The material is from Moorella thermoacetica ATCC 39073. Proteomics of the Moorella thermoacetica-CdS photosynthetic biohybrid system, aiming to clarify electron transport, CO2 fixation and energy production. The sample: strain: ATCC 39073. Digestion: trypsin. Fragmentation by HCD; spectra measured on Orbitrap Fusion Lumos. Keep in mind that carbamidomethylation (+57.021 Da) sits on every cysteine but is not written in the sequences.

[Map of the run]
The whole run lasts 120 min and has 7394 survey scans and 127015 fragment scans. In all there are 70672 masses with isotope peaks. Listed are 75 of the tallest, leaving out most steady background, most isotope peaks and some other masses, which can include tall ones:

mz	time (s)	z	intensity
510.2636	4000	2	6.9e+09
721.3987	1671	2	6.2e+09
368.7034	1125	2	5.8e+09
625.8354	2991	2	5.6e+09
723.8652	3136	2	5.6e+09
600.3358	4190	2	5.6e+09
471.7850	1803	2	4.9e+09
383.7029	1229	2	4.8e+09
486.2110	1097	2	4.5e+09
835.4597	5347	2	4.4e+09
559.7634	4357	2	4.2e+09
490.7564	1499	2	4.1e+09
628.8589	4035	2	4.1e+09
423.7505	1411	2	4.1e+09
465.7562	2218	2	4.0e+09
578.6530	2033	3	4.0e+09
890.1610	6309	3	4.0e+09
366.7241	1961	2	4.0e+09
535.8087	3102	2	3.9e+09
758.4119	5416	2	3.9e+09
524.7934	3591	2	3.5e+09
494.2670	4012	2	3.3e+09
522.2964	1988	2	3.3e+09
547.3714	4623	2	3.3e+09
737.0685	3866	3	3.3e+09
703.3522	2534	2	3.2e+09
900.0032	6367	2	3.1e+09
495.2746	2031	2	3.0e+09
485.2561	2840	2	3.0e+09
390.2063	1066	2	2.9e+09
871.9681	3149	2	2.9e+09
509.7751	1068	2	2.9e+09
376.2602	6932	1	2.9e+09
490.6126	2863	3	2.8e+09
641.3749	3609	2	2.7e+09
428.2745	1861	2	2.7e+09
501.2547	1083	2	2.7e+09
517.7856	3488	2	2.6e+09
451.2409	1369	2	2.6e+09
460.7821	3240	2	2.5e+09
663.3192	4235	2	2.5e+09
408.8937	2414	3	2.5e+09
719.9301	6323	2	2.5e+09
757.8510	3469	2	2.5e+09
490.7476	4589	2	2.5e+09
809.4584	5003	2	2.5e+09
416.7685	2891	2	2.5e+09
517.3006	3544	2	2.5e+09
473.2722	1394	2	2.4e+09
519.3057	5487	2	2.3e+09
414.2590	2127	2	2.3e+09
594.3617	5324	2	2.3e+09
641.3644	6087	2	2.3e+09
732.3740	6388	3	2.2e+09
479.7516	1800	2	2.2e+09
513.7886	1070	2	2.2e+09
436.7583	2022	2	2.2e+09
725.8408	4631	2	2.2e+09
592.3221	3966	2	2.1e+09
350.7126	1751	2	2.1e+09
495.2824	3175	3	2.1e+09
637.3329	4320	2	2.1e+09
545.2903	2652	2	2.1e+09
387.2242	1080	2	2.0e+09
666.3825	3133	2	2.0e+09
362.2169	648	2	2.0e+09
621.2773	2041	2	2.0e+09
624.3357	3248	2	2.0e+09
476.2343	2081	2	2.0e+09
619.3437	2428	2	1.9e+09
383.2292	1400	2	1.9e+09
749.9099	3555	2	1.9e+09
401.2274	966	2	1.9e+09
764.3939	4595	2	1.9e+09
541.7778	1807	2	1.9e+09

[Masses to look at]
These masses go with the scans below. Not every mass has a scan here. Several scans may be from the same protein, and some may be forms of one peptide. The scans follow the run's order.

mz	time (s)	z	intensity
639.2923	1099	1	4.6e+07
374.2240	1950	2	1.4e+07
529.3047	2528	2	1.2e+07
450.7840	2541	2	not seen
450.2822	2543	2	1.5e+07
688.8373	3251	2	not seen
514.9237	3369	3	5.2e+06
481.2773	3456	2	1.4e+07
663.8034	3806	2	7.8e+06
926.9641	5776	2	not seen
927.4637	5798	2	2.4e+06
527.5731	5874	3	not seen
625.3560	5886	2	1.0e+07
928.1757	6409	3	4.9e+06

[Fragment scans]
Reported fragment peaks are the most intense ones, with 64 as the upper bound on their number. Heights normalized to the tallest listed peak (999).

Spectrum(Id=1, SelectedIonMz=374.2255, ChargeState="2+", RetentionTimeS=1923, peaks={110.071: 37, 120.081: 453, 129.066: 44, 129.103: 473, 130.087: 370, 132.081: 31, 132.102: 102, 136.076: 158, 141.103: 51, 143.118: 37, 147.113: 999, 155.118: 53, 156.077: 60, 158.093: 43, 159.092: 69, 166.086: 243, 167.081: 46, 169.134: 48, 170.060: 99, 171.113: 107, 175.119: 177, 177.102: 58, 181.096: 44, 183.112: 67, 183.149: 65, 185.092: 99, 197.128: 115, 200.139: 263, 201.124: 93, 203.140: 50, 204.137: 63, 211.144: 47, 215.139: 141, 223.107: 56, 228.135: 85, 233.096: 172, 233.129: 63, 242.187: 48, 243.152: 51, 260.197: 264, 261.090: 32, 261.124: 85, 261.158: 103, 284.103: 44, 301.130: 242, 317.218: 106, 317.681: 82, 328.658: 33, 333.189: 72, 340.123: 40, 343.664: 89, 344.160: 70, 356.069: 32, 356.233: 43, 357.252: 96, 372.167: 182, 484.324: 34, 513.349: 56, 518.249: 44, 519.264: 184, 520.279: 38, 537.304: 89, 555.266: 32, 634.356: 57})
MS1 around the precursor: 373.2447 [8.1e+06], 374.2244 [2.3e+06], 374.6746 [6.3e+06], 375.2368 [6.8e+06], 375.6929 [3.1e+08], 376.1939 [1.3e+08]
Leading candidate: SGFVPIK
Confidence: 0.85
Source protein: Replicative DNA helicase (Moth_0134, Q2RM66)
Peak labels:
y1: 147.113
y1-H2O: 129.103
immonium F: 120.081
y1-NH3: 130.087
y2: 260.197
y3: 357.252
y2-H2O: 242.187

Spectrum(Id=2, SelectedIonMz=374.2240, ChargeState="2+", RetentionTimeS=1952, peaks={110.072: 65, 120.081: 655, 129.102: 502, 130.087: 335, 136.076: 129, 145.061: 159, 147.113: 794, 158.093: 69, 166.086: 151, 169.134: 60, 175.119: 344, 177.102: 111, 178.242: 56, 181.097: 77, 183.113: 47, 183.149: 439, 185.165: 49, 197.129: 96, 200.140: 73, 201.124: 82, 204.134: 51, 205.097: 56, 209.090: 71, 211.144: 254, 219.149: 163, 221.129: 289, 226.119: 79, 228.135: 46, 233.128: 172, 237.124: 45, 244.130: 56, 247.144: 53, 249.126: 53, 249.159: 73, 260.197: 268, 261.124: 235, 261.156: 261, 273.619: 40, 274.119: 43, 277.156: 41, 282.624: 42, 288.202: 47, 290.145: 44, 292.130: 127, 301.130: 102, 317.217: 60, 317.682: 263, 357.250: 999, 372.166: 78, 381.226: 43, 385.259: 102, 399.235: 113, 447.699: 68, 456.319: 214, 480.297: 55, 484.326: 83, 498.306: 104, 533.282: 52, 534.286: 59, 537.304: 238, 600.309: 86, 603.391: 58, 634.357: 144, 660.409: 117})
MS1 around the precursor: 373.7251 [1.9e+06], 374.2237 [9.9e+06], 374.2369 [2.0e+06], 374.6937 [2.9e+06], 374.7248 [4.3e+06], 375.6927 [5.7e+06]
The same precursor as scan 1 and at about the same time. Shared peaks include that scan's y1, y2 and y3.
Leading candidate: SGFVPIK
Confidence: 0.99
Source protein: Replicative DNA helicase (Moth_0134, Q2RM66)
Peak labels:
y3: 357.250
y1: 147.113
immonium F: 120.081
y1-H2O: 129.102
y1-NH3: 130.087
y2: 260.197
y4: 456.319
b2: 145.061
b3: 292.130
y6: 660.409
y5: 603.391
b3-H2O: 274.119

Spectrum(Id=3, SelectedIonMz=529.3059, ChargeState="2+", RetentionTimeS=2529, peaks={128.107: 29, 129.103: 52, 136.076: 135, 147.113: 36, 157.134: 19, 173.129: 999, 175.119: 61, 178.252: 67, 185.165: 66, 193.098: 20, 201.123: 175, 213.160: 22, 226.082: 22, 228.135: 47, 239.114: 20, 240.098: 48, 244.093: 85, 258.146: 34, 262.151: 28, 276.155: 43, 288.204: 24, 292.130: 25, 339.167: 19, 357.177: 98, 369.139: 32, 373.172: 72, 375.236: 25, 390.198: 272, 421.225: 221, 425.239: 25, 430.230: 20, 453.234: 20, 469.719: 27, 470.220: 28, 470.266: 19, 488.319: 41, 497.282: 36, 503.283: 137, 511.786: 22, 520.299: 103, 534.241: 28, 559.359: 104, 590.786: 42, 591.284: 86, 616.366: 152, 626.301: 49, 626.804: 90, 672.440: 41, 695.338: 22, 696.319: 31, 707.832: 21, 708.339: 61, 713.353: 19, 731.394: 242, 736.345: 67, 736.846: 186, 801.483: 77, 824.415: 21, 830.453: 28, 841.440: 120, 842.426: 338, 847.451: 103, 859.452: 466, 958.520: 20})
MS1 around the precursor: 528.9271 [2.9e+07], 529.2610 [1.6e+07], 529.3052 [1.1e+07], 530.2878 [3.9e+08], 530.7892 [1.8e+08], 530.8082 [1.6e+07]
Leading candidate: QQEIALISR
Confidence: 0.90
Source protein: Replicative DNA helicase (Moth_0134, Q2RM66)
Peak labels:
y5: 559.359
precursor-H2O++: 520.299
y7: 801.483
y1: 175.119
b2-NH3: 240.098
y6: 672.440
y4: 488.319
b3-NH3: 369.139
y2: 262.151
y3: 375.236
b2-H2O: 239.114
Further peaks fit a co-eluting peptide: TVQDLINEK/2 at m/z 530.29, with y1 147.113, b2 201.123, y2 276.155, y3 390.198, y4 503.283, y5 616.366, y6 731.394, y7 859.452, y8 958.520

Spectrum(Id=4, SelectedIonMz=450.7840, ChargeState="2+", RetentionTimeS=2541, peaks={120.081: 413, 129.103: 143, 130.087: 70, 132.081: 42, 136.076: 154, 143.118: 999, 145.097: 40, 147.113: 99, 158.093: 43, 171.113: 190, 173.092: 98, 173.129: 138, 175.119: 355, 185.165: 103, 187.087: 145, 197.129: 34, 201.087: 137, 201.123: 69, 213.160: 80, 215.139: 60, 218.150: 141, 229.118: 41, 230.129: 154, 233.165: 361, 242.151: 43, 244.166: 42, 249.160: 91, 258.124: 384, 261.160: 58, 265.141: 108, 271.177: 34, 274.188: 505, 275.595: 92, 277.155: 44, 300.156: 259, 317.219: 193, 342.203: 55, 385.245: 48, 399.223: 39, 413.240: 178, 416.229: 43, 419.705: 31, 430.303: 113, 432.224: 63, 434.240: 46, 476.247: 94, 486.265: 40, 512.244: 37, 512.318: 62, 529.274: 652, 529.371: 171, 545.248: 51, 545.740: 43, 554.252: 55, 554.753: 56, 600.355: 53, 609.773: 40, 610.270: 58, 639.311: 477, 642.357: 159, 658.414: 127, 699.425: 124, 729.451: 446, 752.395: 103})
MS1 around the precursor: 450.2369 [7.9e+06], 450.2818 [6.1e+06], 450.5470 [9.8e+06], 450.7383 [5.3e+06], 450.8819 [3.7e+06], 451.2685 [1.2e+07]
Leading candidate: GIAEVIVAK selected as M+1
Confidence: 0.99
Source protein: Replicative DNA helicase (Moth_0134, Q2RM66)
Peak labels:
a2: 143.118
y7: 729.451
AEV internal: 300.156
y3: 317.219
b2: 171.113
IAEV internal: 413.240
y5: 529.371
y1-H2O: 129.103
y2: 218.150
y6: 658.414
y4: 430.303
y1: 147.113
y1-NH3: 130.087
y2-NH3: 201.123
EVI internal: 342.203
b3: 242.151

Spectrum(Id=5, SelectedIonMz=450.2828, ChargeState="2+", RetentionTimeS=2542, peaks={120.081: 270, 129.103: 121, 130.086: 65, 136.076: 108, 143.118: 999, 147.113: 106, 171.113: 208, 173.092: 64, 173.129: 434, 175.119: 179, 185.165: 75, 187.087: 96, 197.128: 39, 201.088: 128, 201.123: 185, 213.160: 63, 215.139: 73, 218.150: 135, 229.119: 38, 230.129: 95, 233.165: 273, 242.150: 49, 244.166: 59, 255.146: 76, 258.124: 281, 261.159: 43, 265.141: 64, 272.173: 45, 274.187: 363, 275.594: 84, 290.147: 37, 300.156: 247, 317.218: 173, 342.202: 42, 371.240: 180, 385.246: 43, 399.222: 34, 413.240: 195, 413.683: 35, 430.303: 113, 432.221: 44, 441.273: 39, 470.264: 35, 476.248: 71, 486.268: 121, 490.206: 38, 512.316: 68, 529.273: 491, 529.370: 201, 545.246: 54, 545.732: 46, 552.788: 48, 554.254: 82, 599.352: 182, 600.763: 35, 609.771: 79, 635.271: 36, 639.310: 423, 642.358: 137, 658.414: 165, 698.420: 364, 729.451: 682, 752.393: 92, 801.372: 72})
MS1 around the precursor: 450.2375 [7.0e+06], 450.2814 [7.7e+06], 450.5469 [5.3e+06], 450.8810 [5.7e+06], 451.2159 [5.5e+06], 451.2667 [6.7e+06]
Leading candidate: GIAEVIVAK
Confidence: 0.99
Source protein: Replicative DNA helicase (Moth_0134, Q2RM66)
Peak labels:
a2: 143.118
y7: 729.451
AEV internal: 300.156
b2: 171.113
y5: 529.370
IAEV internal: 413.240
y2-NH3: 201.123
y3: 317.218
y6: 658.414
y2: 218.150
y1-H2O: 129.103
y4: 430.303
y1: 147.113
y1-NH3: 130.086
b3: 242.150
EVI internal: 342.202
precursor-H2O++: 441.273
b5: 470.264
Further peaks fit a co-eluting peptide: TVVLDVPR/2 at m/z 449.77, with y1 175.119, y2 272.173, y3 371.240, y4 486.268, y5 599.352, y6 698.420

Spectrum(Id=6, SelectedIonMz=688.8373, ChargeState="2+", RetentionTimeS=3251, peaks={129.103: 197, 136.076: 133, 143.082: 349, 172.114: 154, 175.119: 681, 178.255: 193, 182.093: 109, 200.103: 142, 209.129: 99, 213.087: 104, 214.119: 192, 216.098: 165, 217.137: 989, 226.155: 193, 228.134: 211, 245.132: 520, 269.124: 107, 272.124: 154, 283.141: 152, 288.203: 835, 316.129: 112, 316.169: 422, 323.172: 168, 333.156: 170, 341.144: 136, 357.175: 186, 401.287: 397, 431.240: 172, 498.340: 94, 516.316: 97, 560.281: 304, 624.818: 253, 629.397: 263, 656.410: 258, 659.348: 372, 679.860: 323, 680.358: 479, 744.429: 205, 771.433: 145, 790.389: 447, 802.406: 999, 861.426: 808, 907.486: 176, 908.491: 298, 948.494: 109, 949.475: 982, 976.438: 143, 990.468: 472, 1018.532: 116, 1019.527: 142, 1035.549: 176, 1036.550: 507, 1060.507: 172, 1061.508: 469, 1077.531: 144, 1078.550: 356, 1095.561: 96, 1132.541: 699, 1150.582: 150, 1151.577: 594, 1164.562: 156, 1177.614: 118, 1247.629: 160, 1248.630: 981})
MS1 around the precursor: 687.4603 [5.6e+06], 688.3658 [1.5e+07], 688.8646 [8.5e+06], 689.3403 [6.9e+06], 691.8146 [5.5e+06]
Leading candidate: MLAAEAMVEQQR
Confidence: 0.99
Source protein: Replicative DNA helicase (Moth_0134, Q2RM66)
Peak labels:
a2: 217.137
y7: 861.426
y10: 1132.541
y1: 175.119
b2: 245.132
y8: 990.468
y9: 1061.508
y6: 790.389
b3: 316.169
y5: 659.348
y4: 560.281
VEQ internal: 357.175
y3: 431.240
AAE internal: 272.124
Further peaks fit a co-eluting peptide: KPDQYDLDLIR/2 at m/z 688.36, with b2 226.155, y2 288.203, y3 401.287, y4 516.316, y5 629.397, y6 744.429, y7 907.486, y8 1035.549, y9 1150.582, y10 1247.629

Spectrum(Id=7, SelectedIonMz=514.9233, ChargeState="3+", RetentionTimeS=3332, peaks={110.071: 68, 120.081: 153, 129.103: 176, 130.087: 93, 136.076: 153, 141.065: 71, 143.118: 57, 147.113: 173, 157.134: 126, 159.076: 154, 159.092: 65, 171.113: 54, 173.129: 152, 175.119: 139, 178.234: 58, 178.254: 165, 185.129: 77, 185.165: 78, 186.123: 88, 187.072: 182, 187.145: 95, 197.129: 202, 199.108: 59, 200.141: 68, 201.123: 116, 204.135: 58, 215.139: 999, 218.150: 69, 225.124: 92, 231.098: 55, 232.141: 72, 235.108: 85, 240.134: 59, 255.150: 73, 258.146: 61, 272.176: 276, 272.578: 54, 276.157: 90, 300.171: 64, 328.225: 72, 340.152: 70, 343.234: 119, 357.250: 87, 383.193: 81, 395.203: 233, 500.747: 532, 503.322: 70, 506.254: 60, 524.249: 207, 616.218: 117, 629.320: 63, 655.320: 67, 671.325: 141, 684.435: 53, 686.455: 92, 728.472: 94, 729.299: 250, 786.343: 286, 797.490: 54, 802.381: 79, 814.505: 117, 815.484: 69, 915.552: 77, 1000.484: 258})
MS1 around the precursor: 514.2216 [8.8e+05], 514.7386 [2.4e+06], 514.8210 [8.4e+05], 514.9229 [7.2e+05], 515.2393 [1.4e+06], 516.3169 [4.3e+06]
Leading candidate: GEVTGVPTFHDLDR
Confidence: 0.90
Source protein: Replicative DNA helicase (Moth_0134, Q2RM66)
Peak labels:
y8++: 500.747
y8: 1000.484
b2: 187.072
a2: 159.076
immonium F: 120.081
y1: 175.119
y6: 802.381
immonium H: 110.071
y5: 655.320
y11++: 629.320
a3: 258.146

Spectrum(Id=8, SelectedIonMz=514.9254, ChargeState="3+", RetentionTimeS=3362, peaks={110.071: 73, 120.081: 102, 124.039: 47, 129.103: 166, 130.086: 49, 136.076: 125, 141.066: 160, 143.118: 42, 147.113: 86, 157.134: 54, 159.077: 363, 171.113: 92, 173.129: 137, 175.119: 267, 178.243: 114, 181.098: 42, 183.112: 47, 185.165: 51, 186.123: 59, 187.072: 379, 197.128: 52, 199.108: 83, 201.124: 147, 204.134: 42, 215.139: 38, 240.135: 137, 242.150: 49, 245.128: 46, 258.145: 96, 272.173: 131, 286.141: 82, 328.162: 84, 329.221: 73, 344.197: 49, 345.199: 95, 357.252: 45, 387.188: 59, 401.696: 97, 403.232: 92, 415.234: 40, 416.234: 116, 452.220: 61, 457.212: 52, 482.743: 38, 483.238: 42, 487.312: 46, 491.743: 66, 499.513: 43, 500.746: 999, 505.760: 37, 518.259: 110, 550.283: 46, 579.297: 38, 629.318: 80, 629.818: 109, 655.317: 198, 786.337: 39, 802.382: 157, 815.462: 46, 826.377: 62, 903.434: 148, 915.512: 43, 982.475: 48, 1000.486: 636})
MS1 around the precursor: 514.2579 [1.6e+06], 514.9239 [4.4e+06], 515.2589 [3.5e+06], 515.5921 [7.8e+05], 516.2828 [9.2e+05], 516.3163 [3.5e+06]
The same precursor as scan 7. The peaks in common include scan 7's b2, y1, y5, y6, y8, y8++ and y11++.
Leading candidate: GEVTGVPTFHDLDR
Confidence: 0.99
Source protein: Replicative DNA helicase (Moth_0134, Q2RM66)
Peak labels:
y8++: 500.746
y8: 1000.486
b2: 187.072
a2: 159.077
y1: 175.119
y5: 655.317
y6: 802.382
y7: 903.434
VT internal: 201.124
VT-CO internal: 173.129
y4: 518.259
y11++ iso1: 629.818
immonium F: 120.081
y6++: 401.696
a3: 258.145
y3: 403.232
PT-CO internal: 171.113
y5++: 328.162
PT internal: 199.108
b3: 286.141
y11++: 629.318
immonium H: 110.071
y8-H2O++: 491.743
y7++: 452.220
b4: 387.188
VP internal: 197.128
y8-H2O: 982.475
VT-H2O internal: 183.112
y9++: 550.283
PTFH internal: 483.238
PT-H2O internal: 181.098

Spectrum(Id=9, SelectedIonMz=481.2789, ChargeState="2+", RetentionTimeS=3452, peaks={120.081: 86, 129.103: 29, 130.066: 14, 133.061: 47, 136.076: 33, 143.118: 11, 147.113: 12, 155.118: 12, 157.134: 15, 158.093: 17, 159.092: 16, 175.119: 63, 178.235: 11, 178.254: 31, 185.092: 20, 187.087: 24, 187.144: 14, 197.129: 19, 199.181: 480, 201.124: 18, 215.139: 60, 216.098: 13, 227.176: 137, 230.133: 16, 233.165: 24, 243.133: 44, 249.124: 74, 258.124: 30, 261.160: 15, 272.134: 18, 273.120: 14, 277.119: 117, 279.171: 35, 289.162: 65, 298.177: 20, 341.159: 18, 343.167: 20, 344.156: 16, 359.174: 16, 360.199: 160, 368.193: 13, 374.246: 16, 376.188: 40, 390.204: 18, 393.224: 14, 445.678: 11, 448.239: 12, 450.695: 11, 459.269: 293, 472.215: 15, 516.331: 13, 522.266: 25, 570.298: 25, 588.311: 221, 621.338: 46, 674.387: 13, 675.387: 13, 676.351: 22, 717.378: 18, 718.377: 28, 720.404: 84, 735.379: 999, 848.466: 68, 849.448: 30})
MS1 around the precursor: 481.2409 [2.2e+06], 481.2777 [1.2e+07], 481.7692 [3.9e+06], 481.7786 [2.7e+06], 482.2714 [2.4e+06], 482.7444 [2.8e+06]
Leading candidate: LIFEVAGGR
Confidence: 0.99
Source protein: Replicative DNA helicase (Moth_0134, Q2RM66)
Peak labels:
y7: 735.379
a2: 199.181
y5: 459.269
y6: 588.311
y4: 360.199
b2: 227.176
FE internal: 277.119
immonium F: 120.081
FE-CO internal: 249.124
y8: 848.466
y3: 289.162
y1: 175.119
FEV internal: 376.188
y6-H2O: 570.298
IF-CO internal: 233.165
IFE internal: 390.204
y3-NH3: 272.134
y1-NH3: 158.093
b3: 374.246
IF internal: 261.160
y7++: 368.193
Further peaks fit a co-eluting peptide: LEVVEAFR/2 at m/z 481.77, with b2 243.133, y3 393.224, y4 522.266, y5 621.338, y6 720.404, y7 849.448

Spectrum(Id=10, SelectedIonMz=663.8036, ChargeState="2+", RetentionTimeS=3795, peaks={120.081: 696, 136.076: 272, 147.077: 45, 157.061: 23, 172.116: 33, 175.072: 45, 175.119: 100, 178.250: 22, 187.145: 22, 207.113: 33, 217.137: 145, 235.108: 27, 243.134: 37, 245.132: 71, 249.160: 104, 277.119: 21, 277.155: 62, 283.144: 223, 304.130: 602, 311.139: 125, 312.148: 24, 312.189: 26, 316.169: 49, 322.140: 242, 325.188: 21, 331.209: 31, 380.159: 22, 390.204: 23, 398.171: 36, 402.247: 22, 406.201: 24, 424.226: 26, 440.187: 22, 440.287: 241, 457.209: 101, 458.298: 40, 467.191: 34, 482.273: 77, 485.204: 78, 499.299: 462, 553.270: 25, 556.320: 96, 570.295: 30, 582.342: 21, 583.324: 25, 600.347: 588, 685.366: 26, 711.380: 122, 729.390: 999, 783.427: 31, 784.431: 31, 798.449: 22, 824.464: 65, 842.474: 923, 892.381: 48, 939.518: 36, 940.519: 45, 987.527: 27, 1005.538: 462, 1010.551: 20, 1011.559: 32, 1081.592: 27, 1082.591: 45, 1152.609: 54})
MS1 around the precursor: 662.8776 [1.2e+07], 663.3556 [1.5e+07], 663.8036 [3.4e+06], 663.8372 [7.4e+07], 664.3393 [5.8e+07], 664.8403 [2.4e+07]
Leading candidate: no peptide assigned
Part of the spectrum fits: MLAAGVLDDPPVK/2 at m/z 663.36, with b2 245.132, b3 316.169, y4 440.287, y7 783.427, y9 939.518, y10 1010.551, y11 1081.592

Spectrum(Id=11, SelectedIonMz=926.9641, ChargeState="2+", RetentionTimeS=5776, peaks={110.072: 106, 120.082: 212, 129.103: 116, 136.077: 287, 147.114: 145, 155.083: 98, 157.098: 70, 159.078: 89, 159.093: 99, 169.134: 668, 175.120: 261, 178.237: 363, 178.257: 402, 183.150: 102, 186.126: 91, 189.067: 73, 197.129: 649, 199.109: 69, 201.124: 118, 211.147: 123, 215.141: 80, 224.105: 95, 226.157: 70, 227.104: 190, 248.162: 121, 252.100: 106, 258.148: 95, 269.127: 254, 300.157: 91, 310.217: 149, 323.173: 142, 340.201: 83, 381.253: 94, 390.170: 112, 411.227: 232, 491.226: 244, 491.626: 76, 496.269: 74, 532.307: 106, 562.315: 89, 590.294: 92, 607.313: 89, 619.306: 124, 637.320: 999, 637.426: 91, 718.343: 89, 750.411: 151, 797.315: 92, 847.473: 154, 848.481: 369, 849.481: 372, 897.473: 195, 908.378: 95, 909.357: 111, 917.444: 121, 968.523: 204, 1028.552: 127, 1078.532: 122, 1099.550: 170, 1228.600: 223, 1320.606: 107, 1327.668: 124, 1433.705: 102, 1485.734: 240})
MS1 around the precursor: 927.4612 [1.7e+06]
Leading candidate: NGPVGTVEMAFLPEYTK
Confidence: 0.99
Source protein: Replicative DNA helicase (Moth_0134, Q2RM66)
Peak labels:
y5: 637.320
immonium Y: 136.077
b3: 269.127
y13: 1485.734
y3: 411.227
y10: 1228.600
immonium F: 120.082
y8: 968.523
y7: 897.473
y9: 1099.550
y6: 750.411
y1: 147.114
y11: 1327.668
y5-H2O: 619.306
y2: 248.162
y1-H2O: 129.103
PEY internal: 390.170
b3-NH3: 252.100
VGT internal: 258.148

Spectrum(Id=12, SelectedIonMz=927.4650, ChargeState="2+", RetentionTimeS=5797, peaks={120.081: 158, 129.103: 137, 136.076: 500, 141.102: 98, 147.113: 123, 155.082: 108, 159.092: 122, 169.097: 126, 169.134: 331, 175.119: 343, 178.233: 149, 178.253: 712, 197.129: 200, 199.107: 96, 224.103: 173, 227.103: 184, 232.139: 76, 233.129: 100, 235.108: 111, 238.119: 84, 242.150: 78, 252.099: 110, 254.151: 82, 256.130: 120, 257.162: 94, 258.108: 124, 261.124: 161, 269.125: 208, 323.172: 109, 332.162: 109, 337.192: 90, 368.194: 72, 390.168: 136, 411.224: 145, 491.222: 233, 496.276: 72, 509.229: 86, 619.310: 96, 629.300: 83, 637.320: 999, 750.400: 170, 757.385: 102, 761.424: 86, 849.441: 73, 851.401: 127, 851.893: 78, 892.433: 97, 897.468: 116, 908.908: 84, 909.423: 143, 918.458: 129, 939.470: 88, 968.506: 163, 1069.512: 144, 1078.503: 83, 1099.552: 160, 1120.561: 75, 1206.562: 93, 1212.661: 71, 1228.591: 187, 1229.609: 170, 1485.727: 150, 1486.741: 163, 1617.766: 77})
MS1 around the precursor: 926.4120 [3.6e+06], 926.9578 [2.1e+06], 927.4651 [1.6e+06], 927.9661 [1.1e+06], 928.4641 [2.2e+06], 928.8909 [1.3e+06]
Leading candidate: NGPVGTVEMAFLPEYTK selected as M+1
Confidence: 0.99
Source protein: Replicative DNA helicase (Moth_0134, Q2RM66)
Peak labels:
y5: 637.320
immonium Y: 136.076
b3: 269.125
y10: 1228.591
y6: 750.400
y8: 968.506
y13 iso1: 1486.741
y9: 1099.552
immonium F: 120.081
y13: 1485.727
y3: 411.224
y1-H2O: 129.103
PEY internal: 390.168
y1: 147.113
y7: 897.468
b3-NH3: 252.099
y5-H2O: 619.310
b6-NH3: 509.229
GPV internal: 254.151
b4: 368.194

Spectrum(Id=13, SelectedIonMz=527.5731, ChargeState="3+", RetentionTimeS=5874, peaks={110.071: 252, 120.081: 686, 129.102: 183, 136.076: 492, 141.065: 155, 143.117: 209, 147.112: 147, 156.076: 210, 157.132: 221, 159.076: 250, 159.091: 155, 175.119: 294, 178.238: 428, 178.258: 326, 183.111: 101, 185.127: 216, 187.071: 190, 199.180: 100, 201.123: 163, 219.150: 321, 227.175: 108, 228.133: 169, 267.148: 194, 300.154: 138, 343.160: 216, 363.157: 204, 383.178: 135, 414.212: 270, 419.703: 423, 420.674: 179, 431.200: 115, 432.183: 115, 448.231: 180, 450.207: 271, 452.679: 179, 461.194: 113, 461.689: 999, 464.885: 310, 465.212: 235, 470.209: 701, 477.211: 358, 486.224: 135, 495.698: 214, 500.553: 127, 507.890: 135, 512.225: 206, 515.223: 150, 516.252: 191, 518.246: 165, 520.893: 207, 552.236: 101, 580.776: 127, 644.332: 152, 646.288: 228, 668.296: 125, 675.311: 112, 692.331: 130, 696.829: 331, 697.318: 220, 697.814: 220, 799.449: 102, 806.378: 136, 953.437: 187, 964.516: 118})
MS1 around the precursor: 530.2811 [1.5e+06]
Leading candidate: no reliable match

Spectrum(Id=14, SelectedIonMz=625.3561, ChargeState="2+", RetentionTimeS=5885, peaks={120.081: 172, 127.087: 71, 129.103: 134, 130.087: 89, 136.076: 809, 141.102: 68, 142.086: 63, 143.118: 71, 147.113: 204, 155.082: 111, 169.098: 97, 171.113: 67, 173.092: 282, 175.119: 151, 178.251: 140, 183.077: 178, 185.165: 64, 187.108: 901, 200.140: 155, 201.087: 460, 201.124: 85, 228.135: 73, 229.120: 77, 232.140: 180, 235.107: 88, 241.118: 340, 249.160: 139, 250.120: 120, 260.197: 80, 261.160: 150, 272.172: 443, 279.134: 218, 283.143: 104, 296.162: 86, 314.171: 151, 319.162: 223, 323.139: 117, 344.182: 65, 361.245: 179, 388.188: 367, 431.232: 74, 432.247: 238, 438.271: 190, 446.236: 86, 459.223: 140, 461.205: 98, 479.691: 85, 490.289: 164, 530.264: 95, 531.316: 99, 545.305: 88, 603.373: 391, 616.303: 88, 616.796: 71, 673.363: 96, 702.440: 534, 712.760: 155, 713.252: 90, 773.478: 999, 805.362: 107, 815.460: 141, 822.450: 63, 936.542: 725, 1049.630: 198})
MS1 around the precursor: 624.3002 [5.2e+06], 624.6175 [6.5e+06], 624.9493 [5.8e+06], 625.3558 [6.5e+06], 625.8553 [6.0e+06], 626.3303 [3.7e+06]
Leading candidate: EALYAVLETLK
Confidence: 0.99
Source protein: Replicative DNA helicase (Moth_0134, Q2RM66)
Peak labels:
y7: 773.478
immonium Y: 136.076
y8: 936.542
y6: 702.440
b2: 201.087
y5: 603.373
a2: 173.092
y1: 147.113
y9: 1049.630
y3: 361.245
b2-H2O: 183.077
y4: 490.289
b3: 314.171
b4-H2O: 459.223
y1-H2O: 129.103
b5-H2O: 530.264
y1-NH3: 130.087
YA internal: 235.107
b3-H2O: 296.162
y2: 260.197
AV-CO internal: 143.118
AV internal: 171.113
LET internal: 344.182

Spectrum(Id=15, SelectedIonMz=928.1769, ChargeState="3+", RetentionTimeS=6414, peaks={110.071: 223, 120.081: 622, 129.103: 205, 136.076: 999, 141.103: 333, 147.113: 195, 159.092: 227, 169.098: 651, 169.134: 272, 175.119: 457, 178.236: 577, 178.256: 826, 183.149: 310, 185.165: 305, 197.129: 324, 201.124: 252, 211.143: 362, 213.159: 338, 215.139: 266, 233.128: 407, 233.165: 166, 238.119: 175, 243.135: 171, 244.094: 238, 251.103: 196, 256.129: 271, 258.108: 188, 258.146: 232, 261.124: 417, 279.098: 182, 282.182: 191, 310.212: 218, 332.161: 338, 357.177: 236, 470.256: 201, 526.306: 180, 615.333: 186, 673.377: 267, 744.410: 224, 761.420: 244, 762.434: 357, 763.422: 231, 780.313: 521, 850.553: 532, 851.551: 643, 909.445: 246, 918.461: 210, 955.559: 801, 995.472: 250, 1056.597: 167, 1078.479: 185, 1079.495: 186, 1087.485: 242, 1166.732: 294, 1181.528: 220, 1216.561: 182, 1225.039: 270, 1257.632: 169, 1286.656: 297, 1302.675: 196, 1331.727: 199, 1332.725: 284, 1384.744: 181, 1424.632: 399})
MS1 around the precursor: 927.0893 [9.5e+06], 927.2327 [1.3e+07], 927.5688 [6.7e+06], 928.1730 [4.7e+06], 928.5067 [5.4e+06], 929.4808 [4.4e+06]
Leading candidate: LVNAAGILGEAPIYIDDTPAISALEVR selected as M+1
Confidence: 0.60
Source protein: Replicative DNA helicase (Moth_0134, Q2RM66), if the peptide is right
Peak labels:
immonium Y: 136.076
y9: 955.559
y1: 175.119
b2: 213.159
a2: 185.165
y12: 1286.656
b6: 526.306
y10: 1056.597

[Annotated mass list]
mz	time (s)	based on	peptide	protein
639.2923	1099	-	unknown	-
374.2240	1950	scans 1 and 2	SGFVPIK	Replicative DNA helicase (Q2RM66)
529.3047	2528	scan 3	QQEIALISR	Replicative DNA helicase (Q2RM66)
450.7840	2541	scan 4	GIAEVIVAK selected as M+1	Replicative DNA helicase (Q2RM66)
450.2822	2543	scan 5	GIAEVIVAK	Replicative DNA helicase (Q2RM66)
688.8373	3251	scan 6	MLAAEAMVEQQR	Replicative DNA helicase (Q2RM66)
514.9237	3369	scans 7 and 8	GEVTGVPTFHDLDR	Replicative DNA helicase (Q2RM66)
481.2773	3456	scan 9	LIFEVAGGR	Replicative DNA helicase (Q2RM66)
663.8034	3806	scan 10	unknown	-
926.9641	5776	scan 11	NGPVGTVEMAFLPEYTK	Replicative DNA helicase (Q2RM66)
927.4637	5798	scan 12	NGPVGTVEMAFLPEYTK selected as M+1	Replicative DNA helicase (Q2RM66)
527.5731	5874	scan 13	unknown	-
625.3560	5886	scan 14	EALYAVLETLK	Replicative DNA helicase (Q2RM66)
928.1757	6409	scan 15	LVNAAGILGEAPIYIDDTPAISALEVR selected as M+1 (uncertain)	Replicative DNA helicase (Q2RM66), if the peptide is right

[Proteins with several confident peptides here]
- Scans 1, 2, 3, 4, 5, 6, 7, 8, 9, 11, 12 and 14: 8 peptides of Replicative DNA helicase (Moth_0134, Q2RM66). These scans cover residues 28-38, 145-153, 156-162, 180-193, 249-260, 333-341, 407-415 and 418-434 of its 444 residues. Scan 15 may belong here too.